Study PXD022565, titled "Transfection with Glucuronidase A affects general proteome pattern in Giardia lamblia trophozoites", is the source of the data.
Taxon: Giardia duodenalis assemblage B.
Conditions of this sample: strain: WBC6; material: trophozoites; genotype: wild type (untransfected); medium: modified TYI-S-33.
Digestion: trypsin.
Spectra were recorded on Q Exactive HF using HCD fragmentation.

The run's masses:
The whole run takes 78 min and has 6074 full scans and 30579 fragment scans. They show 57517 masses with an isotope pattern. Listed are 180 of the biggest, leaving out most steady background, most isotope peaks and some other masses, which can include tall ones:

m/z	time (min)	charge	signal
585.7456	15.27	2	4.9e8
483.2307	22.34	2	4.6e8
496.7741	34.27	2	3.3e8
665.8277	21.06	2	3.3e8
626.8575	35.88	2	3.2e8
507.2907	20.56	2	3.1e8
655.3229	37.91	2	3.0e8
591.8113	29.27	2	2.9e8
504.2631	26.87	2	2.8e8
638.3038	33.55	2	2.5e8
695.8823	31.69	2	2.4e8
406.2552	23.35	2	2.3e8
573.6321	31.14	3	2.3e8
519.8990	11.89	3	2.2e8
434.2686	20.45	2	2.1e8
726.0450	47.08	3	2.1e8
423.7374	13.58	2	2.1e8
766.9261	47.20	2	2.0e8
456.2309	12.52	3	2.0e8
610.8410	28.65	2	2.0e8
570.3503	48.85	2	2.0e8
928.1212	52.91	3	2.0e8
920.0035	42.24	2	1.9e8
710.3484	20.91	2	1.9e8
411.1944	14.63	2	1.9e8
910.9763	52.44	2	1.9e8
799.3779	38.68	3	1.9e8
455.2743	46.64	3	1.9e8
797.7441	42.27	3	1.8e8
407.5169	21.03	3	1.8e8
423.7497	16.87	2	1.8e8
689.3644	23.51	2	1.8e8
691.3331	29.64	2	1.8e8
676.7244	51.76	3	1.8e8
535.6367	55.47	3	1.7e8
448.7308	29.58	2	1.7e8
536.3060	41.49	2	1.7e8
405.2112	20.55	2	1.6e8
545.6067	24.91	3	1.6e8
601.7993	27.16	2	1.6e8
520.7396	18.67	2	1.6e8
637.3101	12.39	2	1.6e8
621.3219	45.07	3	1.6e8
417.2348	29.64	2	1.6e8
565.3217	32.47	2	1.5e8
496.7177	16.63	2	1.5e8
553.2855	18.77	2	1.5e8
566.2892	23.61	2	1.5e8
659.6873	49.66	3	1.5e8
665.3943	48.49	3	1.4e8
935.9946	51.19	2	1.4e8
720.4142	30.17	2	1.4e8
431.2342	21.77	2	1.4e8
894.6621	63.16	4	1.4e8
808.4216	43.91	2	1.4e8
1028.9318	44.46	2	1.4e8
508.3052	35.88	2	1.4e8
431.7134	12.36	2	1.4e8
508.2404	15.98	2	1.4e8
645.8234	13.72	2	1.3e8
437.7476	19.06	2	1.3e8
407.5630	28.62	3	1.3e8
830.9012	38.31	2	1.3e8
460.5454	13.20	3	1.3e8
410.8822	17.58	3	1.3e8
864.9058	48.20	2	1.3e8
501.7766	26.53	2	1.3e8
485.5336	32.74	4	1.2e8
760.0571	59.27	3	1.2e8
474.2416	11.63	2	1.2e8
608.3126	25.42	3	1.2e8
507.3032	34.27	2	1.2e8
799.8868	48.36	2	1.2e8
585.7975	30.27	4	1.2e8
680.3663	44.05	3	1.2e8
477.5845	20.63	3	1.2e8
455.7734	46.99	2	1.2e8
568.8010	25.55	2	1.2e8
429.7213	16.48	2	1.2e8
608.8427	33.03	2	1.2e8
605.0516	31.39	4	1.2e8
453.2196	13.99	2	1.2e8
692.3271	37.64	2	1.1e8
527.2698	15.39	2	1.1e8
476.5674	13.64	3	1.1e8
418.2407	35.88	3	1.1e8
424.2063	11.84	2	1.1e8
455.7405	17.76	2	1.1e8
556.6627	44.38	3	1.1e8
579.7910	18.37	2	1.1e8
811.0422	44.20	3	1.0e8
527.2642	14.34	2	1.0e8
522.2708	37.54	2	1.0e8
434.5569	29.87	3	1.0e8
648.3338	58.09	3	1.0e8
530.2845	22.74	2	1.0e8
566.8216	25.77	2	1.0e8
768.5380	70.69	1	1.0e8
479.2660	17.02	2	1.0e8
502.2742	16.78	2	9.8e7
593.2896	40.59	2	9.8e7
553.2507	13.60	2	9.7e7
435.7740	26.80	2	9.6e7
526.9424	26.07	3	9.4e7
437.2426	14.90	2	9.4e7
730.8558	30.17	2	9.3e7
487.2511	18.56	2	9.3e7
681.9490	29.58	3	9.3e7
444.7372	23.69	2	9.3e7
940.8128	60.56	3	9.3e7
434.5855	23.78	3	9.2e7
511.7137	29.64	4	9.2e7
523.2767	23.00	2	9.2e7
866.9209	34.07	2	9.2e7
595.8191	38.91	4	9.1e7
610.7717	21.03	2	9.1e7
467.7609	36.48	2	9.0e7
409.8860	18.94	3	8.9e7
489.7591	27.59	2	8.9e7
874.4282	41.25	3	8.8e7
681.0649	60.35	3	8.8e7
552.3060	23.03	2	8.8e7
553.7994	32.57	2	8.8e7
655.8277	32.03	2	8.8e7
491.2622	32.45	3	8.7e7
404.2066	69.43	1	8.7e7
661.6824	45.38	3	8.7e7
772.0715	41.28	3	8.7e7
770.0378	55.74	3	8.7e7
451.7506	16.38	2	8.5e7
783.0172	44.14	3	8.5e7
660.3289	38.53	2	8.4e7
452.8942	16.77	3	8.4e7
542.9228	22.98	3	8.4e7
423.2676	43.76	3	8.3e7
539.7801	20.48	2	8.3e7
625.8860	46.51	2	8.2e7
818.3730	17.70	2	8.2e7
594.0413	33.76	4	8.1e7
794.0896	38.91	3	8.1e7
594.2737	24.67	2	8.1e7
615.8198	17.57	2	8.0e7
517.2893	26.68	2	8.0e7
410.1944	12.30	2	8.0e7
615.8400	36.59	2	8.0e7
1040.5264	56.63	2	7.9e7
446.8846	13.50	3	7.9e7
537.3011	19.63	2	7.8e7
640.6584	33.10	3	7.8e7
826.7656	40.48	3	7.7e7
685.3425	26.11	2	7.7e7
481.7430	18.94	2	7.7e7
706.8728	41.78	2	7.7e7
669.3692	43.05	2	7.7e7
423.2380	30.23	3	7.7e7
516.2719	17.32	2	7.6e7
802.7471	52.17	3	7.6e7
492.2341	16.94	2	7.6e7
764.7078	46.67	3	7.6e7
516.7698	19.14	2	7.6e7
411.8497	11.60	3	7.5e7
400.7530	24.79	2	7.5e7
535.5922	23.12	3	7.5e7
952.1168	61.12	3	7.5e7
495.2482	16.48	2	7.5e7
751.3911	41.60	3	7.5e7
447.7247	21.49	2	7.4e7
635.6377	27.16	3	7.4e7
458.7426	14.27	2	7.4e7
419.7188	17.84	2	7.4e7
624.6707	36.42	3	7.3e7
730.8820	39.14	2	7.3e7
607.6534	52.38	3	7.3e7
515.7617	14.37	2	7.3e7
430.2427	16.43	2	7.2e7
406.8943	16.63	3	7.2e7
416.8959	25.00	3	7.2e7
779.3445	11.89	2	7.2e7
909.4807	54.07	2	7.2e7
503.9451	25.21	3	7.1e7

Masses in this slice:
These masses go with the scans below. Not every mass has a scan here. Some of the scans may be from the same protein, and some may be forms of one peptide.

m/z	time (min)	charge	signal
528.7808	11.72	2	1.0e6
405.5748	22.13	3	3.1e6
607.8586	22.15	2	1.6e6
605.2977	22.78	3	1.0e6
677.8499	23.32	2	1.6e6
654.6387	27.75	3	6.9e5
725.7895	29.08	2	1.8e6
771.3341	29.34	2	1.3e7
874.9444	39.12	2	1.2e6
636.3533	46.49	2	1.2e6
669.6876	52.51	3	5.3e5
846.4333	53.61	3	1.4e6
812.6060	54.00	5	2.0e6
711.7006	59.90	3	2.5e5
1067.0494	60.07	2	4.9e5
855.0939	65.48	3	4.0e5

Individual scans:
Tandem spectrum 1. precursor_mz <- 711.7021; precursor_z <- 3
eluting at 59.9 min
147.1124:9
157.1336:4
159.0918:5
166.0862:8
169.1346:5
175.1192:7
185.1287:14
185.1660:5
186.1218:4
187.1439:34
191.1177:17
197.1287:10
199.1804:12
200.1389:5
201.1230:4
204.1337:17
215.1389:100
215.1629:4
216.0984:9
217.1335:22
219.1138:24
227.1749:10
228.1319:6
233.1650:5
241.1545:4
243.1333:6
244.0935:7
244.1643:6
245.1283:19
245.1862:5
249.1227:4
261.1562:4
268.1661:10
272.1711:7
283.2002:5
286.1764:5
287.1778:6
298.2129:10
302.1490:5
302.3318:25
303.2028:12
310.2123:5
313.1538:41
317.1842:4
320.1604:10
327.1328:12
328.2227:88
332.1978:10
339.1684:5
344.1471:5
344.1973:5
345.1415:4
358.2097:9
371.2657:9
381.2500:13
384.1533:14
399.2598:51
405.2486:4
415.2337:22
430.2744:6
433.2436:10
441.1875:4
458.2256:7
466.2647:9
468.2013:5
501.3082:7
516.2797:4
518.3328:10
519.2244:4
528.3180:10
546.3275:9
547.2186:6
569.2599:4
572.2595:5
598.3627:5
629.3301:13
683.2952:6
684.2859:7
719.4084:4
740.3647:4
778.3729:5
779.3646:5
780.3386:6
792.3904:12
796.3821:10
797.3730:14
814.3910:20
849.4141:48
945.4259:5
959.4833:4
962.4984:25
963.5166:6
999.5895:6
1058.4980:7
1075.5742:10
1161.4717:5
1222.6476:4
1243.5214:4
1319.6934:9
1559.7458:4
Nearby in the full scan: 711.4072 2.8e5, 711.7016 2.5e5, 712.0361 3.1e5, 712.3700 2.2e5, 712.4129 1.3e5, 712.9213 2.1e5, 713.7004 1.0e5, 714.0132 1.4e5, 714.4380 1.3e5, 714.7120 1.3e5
Fragment ions:
147.11,y1
204.13,y2
303.20,y3
466.26,y4
629.33,y5
792.39,y6
849.41,y7
962.50,y8
1075.57,y9
1222.65,y10
1319.69,y11
243.13,b2
814.39,b7
186.12,y2-H2O
286.18,y3-NH3
339.17,b3-H2O
468.20,b4-H2O
569.26,b5-H2O
683.30,b6-H2O
684.29,b6-NH3
796.38,b7-H2O
797.37,b7-NH3
215.14,a2
320.16,int(YVG)
345.14,int(NET)
358.21,int(IPF)
384.15,int(GYY)
458.23,int(LNET)
528.32,int(PFLLG)
547.22,int(GYYY)
Call: ELNETNIPFLLGYYYVGK [0.99]

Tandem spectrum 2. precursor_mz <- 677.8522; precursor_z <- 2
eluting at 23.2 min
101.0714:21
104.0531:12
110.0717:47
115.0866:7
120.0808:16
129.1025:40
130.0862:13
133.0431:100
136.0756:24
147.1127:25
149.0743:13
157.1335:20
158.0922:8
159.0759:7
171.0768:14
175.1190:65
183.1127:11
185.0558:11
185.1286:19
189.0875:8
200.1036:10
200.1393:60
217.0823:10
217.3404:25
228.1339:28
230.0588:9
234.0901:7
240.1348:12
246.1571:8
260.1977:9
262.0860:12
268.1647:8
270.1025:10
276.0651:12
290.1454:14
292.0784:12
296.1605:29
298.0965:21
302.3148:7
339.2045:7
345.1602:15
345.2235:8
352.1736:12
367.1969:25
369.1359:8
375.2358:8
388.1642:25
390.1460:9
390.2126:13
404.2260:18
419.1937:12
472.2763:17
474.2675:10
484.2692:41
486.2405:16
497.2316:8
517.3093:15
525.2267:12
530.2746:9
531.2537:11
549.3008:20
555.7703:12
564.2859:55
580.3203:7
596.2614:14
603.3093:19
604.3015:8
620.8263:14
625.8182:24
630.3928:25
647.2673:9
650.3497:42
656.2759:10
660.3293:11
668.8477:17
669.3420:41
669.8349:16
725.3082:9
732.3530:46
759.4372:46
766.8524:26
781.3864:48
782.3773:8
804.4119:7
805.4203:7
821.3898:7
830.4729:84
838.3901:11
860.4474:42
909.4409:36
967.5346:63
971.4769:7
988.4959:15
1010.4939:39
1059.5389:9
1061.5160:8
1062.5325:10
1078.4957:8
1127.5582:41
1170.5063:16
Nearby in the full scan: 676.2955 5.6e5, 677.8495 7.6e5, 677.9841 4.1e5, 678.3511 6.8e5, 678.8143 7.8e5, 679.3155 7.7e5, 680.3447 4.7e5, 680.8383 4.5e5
Fragment ions:
175.12,y1
404.23,y3
517.31,y4
630.39,y5
759.44,y6
830.47,y7
967.53,y8
484.27,y8 2+
1127.56,y9
564.29,y9 2+
620.83,y10 2+
228.13,b2
388.16,b3
525.23,b4
596.26,b5
725.31,b6
838.39,b7
158.09,y1-NH3
555.77,y9-NH3 2+
1061.52,b9-H2O
200.14,a2
497.23,a4
668.85,precursor-H2O 2+
669.34,precursor-NH3 2+
369.14,int(C(cam)HA)
101.07,Q immonium
110.07,H immonium
133.04,C(cam) immonium
Call: NLC(cam)HAELIQTR [0.90]

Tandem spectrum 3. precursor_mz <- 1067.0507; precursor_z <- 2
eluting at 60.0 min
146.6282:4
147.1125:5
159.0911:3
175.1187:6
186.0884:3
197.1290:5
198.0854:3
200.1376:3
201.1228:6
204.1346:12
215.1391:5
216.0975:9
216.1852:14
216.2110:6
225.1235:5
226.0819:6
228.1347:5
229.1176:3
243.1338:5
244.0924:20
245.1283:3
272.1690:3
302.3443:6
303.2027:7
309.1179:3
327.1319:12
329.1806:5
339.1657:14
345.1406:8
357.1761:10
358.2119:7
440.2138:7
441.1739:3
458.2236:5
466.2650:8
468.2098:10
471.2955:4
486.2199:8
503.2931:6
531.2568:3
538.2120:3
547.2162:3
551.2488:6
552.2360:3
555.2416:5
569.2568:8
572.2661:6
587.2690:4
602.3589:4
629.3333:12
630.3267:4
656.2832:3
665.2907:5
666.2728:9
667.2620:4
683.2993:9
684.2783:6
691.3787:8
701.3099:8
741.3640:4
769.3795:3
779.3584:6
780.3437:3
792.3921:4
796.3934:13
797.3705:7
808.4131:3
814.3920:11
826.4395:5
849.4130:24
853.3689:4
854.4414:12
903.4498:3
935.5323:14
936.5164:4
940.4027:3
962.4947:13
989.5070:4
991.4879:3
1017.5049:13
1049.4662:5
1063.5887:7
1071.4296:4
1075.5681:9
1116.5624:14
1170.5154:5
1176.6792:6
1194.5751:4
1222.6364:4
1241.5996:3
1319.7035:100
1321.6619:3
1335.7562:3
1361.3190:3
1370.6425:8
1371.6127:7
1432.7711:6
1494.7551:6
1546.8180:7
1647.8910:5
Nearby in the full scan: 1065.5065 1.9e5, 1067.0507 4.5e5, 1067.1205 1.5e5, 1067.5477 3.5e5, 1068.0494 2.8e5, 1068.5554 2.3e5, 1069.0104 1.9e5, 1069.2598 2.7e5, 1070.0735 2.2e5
The same neutral mass as scan 1, in a different charge state and at about the same time. The peaks in common include scan 1's y3, y4, y5, y6, y7, y8, y10 and y11.
Fragment ions:
147.11,y1
204.13,y2
303.20,y3
466.27,y4
629.33,y5
792.39,y6
849.41,y7
962.49,y8
1222.64,y10
1319.70,y11
1432.77,y12
1546.82,y13
1647.89,y14
243.13,b2
357.18,b3
486.22,b4
587.27,b5
701.31,b6
814.39,b7
225.12,b2-H2O
339.17,b3-H2O
468.21,b4-H2O
569.26,b5-H2O
683.30,b6-H2O
684.28,b6-NH3
797.37,b7-NH3
215.14,a2
329.18,a3
458.22,a4
198.09,int(TN-H2O)
200.14,int(LN-CO)
216.10,int(TN)
226.08,int(NE-H2O)
228.13,int(LN)
244.09,int(NE)
245.13,int(PF)
327.13,int(YY)
345.14,int(NET)
358.21,int(IPF)
471.30,int(IPFL)
547.22,int(GYYY)
691.38,int(PFLLGY)
Call: ELNETNIPFLLGYYYVGK [0.99]

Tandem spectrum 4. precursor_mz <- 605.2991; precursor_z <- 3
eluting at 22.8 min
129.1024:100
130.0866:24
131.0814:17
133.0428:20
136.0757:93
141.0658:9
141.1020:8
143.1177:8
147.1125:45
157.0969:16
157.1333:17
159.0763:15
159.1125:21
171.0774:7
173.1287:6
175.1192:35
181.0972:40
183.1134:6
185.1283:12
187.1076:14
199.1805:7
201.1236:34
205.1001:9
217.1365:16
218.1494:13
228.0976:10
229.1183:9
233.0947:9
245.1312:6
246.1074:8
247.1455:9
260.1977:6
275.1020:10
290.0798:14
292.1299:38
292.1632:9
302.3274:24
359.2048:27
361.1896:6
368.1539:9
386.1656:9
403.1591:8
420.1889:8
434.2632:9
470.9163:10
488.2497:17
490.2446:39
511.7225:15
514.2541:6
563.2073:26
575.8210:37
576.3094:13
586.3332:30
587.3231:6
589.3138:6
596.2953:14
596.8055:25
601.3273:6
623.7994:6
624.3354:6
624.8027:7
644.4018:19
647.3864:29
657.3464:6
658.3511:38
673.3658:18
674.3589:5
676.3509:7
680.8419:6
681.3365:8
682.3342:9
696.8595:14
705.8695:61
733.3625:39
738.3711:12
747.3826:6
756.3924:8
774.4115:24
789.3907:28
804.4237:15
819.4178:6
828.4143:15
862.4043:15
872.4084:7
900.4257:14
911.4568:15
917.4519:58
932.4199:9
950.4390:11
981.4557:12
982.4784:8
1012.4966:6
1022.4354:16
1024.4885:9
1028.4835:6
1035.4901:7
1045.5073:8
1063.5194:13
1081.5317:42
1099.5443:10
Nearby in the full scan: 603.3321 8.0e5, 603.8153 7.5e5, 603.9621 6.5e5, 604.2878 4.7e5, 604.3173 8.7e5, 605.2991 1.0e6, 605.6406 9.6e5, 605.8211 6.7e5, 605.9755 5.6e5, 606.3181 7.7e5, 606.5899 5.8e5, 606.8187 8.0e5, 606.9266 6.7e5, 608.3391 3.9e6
Fragment ions:
175.12,y1
586.33,y6
673.37,y7
774.41,y8
911.46,y9
1099.54,y11
657.35,y13 2+
705.87,y14 2+
756.39,y15 2+
828.41,y17 2+
159.08,b2
246.11,b3
1081.53,y11-H2O
696.86,y14-H2O 2+
747.38,y15-H2O 2+
819.42,y17-H2O 2+
141.07,b2-H2O
228.10,b3-H2O
386.17,b5-H2O
131.08,a2
Call: GTSGTPTLSTHTSPGISGR [0.90]

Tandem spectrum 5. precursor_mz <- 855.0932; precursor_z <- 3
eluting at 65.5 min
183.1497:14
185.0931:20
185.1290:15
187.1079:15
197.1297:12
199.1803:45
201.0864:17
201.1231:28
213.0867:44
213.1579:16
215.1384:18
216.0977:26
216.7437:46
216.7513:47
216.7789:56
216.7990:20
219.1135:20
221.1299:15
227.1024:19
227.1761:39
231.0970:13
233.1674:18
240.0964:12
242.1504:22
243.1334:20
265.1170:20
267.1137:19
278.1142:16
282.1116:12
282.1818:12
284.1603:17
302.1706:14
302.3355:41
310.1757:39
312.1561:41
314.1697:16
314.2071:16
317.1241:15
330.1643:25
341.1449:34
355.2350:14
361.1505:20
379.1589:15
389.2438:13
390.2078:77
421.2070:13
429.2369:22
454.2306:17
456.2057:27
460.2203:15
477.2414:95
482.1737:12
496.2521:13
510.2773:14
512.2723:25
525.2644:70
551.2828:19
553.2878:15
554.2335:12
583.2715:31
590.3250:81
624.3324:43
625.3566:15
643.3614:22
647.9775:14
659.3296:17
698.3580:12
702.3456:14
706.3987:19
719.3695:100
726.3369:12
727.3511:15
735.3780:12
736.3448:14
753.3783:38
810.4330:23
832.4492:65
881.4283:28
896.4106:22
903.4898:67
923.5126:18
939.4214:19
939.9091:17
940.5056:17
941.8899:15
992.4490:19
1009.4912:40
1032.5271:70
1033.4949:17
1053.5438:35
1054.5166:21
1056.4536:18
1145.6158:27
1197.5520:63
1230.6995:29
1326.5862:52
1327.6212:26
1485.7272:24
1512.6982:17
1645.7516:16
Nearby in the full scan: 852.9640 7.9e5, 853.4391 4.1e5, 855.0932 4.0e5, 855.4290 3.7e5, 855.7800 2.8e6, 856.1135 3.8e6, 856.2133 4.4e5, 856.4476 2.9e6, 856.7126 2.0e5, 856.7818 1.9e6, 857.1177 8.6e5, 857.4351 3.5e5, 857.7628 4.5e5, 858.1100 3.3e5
Fragment ions:
310.18,y2
525.26,y4
624.33,y5
753.38,y6
881.43,y7
1009.49,y8
1197.55,y10
1326.59,y11
1512.70,y13
456.21,b5
810.43,b8
923.51,b9
421.21,y3-NH3
735.38,y6-H2O
736.34,y6-NH3
992.45,y8-NH3
496.25,y8-H2O 2+
551.28,b6-H2O
312.16,int(PDV)
317.12,int(GMQ)
355.24,int(LQL)
361.15,int(SQY-H2O)
379.16,int(SQY)
Call: GSPDVLQLLQSVEGMQQEVSQYK [0.99]

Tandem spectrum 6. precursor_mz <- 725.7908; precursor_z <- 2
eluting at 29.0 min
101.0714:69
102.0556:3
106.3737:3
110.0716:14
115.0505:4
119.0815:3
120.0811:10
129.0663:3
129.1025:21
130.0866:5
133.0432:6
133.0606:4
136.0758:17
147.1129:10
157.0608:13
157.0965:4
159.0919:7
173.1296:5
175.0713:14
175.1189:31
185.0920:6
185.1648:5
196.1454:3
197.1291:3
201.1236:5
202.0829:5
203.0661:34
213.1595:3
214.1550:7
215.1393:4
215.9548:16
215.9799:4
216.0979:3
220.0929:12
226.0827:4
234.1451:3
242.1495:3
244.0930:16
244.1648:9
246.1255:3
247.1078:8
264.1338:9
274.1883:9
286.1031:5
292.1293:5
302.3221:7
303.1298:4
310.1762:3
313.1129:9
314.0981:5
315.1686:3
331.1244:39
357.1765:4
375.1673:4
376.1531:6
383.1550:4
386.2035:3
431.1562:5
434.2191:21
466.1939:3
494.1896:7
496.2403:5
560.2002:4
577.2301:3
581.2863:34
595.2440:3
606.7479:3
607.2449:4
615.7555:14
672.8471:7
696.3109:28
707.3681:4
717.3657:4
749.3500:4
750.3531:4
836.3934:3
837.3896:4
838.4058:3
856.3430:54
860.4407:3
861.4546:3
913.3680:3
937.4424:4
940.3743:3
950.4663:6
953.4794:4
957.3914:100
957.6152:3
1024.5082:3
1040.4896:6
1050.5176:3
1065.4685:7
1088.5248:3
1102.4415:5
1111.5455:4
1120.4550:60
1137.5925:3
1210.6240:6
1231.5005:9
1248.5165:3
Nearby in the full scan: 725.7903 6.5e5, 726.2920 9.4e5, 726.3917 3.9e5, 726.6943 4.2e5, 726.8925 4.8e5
Fragment ions:
175.12,y1
274.19,y2
434.22,y3
581.29,y4
696.31,y5
856.34,y6
957.39,y7
1120.46,y8
1248.52,y9
203.07,b2
331.12,b3
494.19,b4
1102.44,y8-H2O
615.76,y9-H2O 2+
313.11,b3-H2O
314.10,b3-NH3
577.23,b5-H2O
175.07,a2
303.13,a3
466.19,a4
216.10,int(DQ-CO)
244.09,int(DQ)
264.13,int(QY-CO)
292.13,int(QY)
101.07,Q immonium
120.08,F immonium
133.04,C(cam) immonium
136.08,Y immonium
Call: SDQYTC(cam)DFC(cam)VR [0.99]

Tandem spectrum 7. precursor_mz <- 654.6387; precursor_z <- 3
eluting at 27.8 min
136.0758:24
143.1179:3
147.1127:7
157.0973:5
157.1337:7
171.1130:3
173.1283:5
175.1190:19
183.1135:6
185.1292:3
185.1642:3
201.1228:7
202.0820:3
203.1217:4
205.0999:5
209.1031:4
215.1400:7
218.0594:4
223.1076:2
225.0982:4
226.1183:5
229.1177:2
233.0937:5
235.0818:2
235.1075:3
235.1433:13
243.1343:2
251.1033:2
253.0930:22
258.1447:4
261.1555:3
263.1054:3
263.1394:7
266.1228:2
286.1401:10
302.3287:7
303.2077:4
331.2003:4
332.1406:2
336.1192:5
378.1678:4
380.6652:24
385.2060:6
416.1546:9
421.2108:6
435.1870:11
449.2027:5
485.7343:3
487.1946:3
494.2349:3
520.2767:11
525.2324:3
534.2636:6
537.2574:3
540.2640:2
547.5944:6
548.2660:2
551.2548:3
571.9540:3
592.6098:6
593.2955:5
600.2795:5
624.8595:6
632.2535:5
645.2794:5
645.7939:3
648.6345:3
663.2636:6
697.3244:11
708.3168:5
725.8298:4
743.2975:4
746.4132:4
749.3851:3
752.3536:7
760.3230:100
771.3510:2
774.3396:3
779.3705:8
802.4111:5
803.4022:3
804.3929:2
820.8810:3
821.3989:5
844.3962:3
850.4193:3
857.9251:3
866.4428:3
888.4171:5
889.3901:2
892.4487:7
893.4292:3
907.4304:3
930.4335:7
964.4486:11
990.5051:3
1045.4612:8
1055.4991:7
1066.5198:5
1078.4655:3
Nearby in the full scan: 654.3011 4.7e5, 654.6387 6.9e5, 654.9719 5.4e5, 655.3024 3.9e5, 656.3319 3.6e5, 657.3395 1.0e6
Fragment ions:
175.12,y1
494.23,y4
593.30,y5
779.37,y7
907.43,y8
964.45,y9
551.25,y10 2+
752.35,y14 2+
820.88,y15 2+
547.59,y15 3+
600.28,y17 3+
251.10,b2
233.09,b2-H2O
725.83,b14-H2O 2+
223.11,a2
648.63,precursor-H2O 3+
136.08,Y immonium
Call: YSAHGITMHGQGEVFGDR [0.99]

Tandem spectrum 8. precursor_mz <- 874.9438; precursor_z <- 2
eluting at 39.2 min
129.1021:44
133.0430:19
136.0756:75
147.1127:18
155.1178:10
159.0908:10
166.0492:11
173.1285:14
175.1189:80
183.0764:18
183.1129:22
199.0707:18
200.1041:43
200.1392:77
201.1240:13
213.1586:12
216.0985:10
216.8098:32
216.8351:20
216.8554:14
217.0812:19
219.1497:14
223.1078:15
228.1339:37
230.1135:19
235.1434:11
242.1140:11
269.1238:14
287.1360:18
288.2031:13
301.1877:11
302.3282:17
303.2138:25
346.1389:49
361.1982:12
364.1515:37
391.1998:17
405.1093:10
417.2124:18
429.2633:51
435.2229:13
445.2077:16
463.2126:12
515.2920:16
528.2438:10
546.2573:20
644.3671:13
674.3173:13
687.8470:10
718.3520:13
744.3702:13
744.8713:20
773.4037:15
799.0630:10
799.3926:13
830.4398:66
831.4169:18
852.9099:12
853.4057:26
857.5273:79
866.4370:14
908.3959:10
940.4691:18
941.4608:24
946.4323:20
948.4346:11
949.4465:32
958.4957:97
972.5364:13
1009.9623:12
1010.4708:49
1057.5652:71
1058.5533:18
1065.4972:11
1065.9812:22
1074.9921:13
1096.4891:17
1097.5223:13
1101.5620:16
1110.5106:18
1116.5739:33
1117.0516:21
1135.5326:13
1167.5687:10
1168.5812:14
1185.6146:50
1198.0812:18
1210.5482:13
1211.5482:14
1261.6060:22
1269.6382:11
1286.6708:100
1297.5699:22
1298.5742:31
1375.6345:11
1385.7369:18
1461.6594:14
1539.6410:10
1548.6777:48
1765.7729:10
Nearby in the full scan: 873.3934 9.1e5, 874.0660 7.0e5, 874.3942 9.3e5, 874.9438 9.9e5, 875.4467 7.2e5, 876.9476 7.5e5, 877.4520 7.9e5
Fragment ions:
175.12,y1
288.20,y2
644.37,y5
773.40,y6
830.44,y7
958.50,y8
1057.57,y9
1185.61,y10
1286.67,y11
1385.74,y12
217.08,b2
364.15,b3
463.21,b4
1461.66,b13
940.47,y8-H2O
941.46,y8-NH3
1168.58,y10-NH3
1269.64,y11-NH3
199.07,b2-H2O
346.14,b3-H2O
445.21,b4-H2O
546.26,b5-H2O
674.32,b6-H2O
435.22,a4
866.44,precursor-NH3 2+
Call: ESFVTQVQGENEILR [0.99]

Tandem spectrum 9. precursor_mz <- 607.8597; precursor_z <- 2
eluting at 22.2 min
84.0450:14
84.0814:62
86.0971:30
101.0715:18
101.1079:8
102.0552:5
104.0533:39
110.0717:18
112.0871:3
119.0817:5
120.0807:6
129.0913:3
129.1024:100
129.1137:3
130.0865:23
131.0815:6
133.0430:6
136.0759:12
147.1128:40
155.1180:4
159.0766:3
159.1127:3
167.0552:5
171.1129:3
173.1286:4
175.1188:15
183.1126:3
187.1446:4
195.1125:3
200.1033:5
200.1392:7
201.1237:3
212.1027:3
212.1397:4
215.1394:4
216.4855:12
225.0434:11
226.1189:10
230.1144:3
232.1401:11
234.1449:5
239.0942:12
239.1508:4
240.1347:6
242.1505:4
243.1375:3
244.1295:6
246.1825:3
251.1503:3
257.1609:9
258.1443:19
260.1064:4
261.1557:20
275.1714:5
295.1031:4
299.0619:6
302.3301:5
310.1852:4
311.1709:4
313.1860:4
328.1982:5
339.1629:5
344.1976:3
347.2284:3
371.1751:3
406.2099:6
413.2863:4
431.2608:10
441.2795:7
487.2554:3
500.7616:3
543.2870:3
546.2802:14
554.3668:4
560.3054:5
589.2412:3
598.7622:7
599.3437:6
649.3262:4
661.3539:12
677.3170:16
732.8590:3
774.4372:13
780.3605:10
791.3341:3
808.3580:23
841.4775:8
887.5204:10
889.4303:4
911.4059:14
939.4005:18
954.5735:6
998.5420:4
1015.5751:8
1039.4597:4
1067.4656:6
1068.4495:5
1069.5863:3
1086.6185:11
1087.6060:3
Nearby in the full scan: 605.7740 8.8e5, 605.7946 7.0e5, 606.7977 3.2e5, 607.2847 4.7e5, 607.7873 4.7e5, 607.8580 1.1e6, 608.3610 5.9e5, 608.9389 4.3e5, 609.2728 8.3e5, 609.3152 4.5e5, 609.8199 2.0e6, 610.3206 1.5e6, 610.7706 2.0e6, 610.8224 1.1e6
Fragment ions:
147.11,y1
261.16,y2
431.26,y4
560.31,y5
661.35,y6
774.44,y7
887.52,y8
1015.58,y9
1086.62,y10
200.14,b2
328.20,b3
441.28,b4
554.37,b5
841.48,b8
954.57,b9
129.10,y1-H2O
130.09,y1-NH3
244.13,y2-NH3
998.54,y9-NH3
1069.59,y10-NH3
183.11,b2-NH3
310.19,b3-H2O
311.17,b3-NH3
101.11,a1
413.29,a4
599.34,precursor-NH3 2+
313.19,int(AQI)
84.05,E-H2O immonium
84.08,K-NH3 immonium
86.10,L/I immonium
101.07,Q immonium
102.06,E immonium
Call: KAQILTEGLNK [0.99]
Probable co-eluting peptide: RFNQMMMQK (2+), giving y2 275.17, y3 406.21, b4 546.28, b5 677.32, b6 808.36, b7 939.40, b8 1067.47

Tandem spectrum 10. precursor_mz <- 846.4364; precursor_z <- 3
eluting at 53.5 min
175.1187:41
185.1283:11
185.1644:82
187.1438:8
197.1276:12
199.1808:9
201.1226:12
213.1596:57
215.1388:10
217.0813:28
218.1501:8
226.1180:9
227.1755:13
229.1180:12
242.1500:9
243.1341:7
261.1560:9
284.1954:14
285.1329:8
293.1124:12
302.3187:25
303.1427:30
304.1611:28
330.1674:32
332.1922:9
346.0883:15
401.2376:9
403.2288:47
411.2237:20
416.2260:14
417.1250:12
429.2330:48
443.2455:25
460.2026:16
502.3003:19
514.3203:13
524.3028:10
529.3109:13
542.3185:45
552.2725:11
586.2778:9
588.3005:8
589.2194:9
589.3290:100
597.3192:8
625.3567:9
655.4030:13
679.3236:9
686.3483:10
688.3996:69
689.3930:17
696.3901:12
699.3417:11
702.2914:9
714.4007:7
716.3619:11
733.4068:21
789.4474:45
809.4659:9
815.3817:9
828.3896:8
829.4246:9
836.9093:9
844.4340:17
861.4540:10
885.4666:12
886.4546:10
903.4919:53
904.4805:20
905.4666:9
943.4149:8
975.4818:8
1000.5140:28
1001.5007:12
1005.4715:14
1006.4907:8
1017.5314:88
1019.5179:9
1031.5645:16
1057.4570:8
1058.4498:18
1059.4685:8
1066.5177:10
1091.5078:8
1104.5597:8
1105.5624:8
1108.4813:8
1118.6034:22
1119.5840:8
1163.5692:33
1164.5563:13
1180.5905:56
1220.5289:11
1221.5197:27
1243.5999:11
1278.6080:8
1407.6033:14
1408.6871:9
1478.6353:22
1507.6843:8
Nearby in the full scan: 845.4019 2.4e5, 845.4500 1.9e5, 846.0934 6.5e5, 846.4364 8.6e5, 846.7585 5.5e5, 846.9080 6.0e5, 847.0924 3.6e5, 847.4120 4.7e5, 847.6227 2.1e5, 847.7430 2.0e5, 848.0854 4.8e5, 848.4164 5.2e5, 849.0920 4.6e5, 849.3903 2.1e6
Fragment ions:
175.12,y1
304.16,y2
403.23,y3
502.30,y4
589.33,y5
688.40,y6
789.45,y7
903.49,y8
1017.53,y9
1180.59,y10
1408.69,y12
213.16,b2
429.23,b4
542.32,b5
655.40,b6
1243.60,b12
885.47,y8-H2O
886.45,y8-NH3
443.25,y8-H2O 2+
1000.51,y9-NH3
1163.57,y10-NH3
411.22,b4-H2O
524.30,b5-H2O
809.47,b8-H2O
185.16,a2
401.24,a4
514.32,a5
187.14,int(IT-CO)
197.13,int(IT-H2O)
199.18,int(II-CO)
201.12,int(TV)
215.14,int(IT)
217.08,int(SE)
227.18,int(II)
229.12,int(DL)
243.13,int(EI)
330.17,int(SEI)
346.09,int(DDD)
417.13,int(ADDD)
Call: IVSEIITAADDDLYNNTVSVVER via the M+1 peak [0.99]

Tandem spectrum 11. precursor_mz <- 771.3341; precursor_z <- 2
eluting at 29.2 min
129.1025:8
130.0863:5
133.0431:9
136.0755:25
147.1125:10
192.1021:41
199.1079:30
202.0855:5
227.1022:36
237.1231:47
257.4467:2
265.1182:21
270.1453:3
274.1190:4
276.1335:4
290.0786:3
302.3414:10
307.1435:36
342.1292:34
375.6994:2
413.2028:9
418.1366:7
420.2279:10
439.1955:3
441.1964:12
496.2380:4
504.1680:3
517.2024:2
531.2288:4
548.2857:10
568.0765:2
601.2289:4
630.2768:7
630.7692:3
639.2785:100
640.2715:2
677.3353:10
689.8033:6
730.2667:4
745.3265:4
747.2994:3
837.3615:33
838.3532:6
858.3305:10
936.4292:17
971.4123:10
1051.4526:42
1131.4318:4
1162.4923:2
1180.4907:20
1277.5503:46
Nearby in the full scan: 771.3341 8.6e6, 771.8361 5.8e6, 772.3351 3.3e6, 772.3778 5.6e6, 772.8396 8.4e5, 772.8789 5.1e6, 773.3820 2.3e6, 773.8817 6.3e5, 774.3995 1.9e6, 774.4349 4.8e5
Fragment ions:
147.11,y1
307.14,y2
420.23,y3
548.29,y4
677.34,y5
837.36,y6
936.43,y7
1051.45,y8
1180.49,y9
1277.55,y10
639.28,y10 2+
689.80,y11 2+
265.12,b2
129.10,y1-H2O
130.09,y1-NH3
1162.49,y9-H2O
630.28,y10-H2O 2+
630.77,y10-NH3 2+
237.12,a2
199.11,int(TP)
227.10,int(PE)
290.08,int(C(cam)E)
342.13,int(PED)
418.14,int(C(cam)EQ)
441.20,int(PEDV)
601.23,int(PEDVC(cam))
730.27,int(PEDVC(cam)E)
133.04,C(cam) immonium
136.08,Y immonium
Call: YTPEDVC(cam)EQIC(cam)K [0.99]

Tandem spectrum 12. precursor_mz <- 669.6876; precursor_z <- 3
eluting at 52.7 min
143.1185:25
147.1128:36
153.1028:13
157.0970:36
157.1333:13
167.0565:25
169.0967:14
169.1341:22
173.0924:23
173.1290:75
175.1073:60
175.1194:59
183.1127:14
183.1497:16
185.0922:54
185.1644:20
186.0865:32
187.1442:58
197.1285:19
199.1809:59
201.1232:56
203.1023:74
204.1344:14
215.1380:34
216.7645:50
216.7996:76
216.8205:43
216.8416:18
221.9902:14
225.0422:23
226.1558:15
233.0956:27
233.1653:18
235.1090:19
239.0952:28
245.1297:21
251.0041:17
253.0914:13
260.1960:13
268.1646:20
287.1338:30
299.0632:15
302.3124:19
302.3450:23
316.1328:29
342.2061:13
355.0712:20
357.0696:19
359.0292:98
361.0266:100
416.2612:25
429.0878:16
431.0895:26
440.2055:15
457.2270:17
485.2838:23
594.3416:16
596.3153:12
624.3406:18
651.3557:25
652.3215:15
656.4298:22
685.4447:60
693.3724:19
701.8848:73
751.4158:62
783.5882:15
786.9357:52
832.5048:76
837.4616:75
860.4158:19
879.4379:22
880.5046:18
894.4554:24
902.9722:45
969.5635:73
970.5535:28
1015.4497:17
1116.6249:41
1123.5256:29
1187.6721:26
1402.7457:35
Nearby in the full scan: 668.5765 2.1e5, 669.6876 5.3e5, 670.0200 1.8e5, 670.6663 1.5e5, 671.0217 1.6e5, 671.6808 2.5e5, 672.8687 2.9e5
Fragment ions:
175.12,y1
416.26,y4
685.44,y7
832.50,y8
969.56,y9
485.28,y9 2+
1116.62,y10
1187.67,y11
594.34,y11 2+
651.36,y12 2+
1402.75,y13
701.88,y13 2+
751.42,y14 2+
786.94,y15 2+
837.46,y16 2+
902.97,y17 2+
203.10,b2
693.37,y13-NH3 2+
894.46,y17-NH3 2+
185.09,b2-H2O
316.13,b3-H2O
175.11,a2
287.13,int(TNA)
Call: TTMTAVTNAFHFGLVAVAR [0.99]

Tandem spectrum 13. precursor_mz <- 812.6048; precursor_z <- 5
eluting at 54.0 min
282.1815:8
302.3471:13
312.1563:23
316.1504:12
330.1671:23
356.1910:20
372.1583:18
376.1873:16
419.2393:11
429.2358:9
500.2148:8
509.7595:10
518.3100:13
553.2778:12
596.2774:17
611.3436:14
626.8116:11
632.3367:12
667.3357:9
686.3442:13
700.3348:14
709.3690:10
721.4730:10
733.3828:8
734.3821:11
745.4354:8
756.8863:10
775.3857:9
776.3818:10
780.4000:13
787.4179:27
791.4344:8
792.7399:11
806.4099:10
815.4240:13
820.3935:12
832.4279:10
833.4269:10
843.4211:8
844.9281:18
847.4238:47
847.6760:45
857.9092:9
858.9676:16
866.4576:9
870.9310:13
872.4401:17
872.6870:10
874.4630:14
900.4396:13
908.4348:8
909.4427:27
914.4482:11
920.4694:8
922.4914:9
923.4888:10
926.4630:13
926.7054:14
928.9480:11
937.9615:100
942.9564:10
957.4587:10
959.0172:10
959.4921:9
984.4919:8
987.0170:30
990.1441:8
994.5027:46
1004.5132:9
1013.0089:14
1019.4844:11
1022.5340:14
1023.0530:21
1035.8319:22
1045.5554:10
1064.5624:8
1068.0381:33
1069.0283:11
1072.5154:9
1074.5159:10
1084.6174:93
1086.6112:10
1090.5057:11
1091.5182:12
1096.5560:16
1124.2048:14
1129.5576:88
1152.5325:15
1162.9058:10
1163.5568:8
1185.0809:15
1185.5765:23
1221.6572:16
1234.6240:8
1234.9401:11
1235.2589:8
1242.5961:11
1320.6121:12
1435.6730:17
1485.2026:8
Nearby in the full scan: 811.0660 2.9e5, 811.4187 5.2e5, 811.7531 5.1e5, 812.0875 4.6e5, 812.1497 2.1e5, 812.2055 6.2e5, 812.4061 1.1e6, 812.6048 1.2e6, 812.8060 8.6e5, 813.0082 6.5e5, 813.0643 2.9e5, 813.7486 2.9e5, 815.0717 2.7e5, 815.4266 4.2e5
Fragment ions:
745.44,y6
874.46,y7
1084.62,y9
1221.66,y10
611.34,y10 2+
787.42,y14 2+
844.93,y15 2+
909.44,y16 2+
937.96,y17 2+
994.50,y18 2+
1068.04,y19 2+
1185.08,y21 2+
1242.60,y22 2+
990.14,y26 3+
1035.83,y27 3+
1129.56,y30 3+
1234.62,y33 3+
1185.58,b22 2+
429.24,y7-NH3 2+
900.44,y16-H2O 2+
928.95,y17-H2O 2+
282.18,int(PAI)
312.16,int(LSE-H2O)
316.15,int(SEV)
330.17,int(LSE)
419.24,int(PAIH)
518.31,int(PAIHV)
Call: N(deam)GALSEVPAIHVFTHDSFFLGEDGGTHHPIETVAWIR via the M+1 peak [0.55]; or NGALSEVPAIHVFTHDSFFLGEDGGTHHPIETVAWIR via the M+2 peak [0.30]
The extra dalton could be deamidation or an isotope peak.

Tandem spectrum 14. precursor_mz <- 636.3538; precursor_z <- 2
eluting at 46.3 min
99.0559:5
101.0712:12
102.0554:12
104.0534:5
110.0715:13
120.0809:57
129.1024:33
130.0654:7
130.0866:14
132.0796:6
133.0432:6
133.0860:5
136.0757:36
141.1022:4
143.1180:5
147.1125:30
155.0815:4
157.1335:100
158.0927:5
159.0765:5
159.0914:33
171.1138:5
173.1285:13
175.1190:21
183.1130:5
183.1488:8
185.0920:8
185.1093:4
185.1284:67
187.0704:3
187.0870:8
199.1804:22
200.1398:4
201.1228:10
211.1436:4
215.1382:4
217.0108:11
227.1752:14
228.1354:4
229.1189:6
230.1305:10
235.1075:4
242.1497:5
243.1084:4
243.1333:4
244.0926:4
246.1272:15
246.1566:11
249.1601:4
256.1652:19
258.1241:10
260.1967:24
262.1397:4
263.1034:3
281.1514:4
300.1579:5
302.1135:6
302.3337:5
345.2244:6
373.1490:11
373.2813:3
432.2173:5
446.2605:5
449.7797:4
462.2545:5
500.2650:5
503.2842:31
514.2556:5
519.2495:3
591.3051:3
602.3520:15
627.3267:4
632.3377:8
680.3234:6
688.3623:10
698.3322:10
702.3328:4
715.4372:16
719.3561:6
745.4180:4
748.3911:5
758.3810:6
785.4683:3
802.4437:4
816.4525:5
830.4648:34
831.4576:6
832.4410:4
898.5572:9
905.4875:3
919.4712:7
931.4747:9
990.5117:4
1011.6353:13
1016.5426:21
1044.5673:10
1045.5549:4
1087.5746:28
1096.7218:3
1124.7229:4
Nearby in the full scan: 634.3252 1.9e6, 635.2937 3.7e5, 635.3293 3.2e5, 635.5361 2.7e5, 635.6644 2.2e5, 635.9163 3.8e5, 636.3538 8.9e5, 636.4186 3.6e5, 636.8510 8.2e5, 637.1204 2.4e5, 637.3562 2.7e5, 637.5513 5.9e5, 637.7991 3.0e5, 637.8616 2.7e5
Fragment ions:
147.11,y1
260.20,y2
446.26,y4
503.28,y5
602.35,y6
715.44,y7
830.46,y8
1016.54,y9
1087.57,y10
185.13,b2
256.17,b3
129.10,y1-H2O
130.09,y1-NH3
500.27,y9-NH3 2+
157.13,a2
244.09,int(GGE)
300.16,int(GEL)
373.15,int(AWD)
102.06,E immonium
159.09,W immonium
Call: AIAWDLVGGELK [0.99]
Probable co-eluting peptide: FGLRPTILLLK (2+), giving y3 373.28, b7 785.47, b9 1011.64, b10 1124.72

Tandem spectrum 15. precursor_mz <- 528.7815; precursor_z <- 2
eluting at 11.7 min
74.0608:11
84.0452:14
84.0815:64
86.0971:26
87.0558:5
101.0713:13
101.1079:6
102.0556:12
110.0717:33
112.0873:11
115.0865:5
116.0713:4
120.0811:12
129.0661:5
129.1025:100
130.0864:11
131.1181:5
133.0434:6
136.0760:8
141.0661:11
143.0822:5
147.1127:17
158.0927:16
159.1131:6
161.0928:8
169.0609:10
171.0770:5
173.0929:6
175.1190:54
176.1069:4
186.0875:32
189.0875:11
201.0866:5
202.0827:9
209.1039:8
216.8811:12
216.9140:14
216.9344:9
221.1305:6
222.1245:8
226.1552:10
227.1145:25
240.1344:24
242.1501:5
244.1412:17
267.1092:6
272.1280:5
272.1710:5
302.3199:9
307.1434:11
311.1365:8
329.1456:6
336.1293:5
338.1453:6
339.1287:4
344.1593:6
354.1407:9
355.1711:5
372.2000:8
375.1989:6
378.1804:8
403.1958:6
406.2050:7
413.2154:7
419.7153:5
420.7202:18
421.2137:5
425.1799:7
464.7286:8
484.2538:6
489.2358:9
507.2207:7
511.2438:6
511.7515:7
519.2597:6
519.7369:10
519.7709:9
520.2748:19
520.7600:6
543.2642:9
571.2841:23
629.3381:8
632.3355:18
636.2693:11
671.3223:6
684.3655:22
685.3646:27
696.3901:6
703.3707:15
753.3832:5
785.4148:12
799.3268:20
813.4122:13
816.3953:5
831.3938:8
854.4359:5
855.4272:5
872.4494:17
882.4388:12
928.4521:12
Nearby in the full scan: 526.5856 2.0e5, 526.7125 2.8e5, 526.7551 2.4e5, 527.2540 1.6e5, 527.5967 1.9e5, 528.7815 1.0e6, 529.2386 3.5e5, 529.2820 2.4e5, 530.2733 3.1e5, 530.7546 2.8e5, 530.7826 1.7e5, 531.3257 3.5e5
Fragment ions:
175.12,y1
489.24,y5
685.36,y7
813.41,y8
244.14,b2
372.20,b3
696.39,b7
882.44,b9
158.09,y1-NH3
344.16,y3-NH3
571.28,y6-NH3
227.11,b2-NH3
355.17,b3-NH3
519.77,precursor-H2O 2+
520.27,precursor-NH3 2+
84.05,E-H2O immonium
101.07,Q immonium
102.06,E immonium
112.09,R-NH3 immonium
Call: SRQPVGAGER [0.99]
Probable co-eluting peptide: ANSTISAHEK (2+), giving y1 147.11, b2 186.09, y3 413.22, y4 484.25, y6 684.37, y7 785.41, y8 872.45

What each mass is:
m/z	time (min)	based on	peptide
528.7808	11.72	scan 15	SRQPVGAGER
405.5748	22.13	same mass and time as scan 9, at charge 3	KAQILTEGLNK
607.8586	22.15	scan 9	KAQILTEGLNK
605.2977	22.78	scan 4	GTSGTPTLSTHTSPGISGR
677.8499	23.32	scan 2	NLC(cam)HAELIQTR
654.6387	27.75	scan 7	YSAHGITMHGQGEVFGDR
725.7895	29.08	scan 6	SDQYTC(cam)DFC(cam)VR
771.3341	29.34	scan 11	YTPEDVC(cam)EQIC(cam)K
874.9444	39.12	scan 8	ESFVTQVQGENEILR
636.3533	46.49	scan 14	AIAWDLVGGELK
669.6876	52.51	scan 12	TTMTAVTNAFHFGLVAVAR
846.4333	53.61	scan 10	IVSEIITAADDDLYNNTVSVVER via the M+1 peak
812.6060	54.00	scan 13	N(deam)GALSEVPAIHVFTHDSFFLGEDGGTHHPIETVAWIR via the M+1 peak (uncertain)
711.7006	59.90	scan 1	ELNETNIPFLLGYYYVGK
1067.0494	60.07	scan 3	ELNETNIPFLLGYYYVGK
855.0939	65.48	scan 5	GSPDVLQLLQSVEGMQQEVSQYK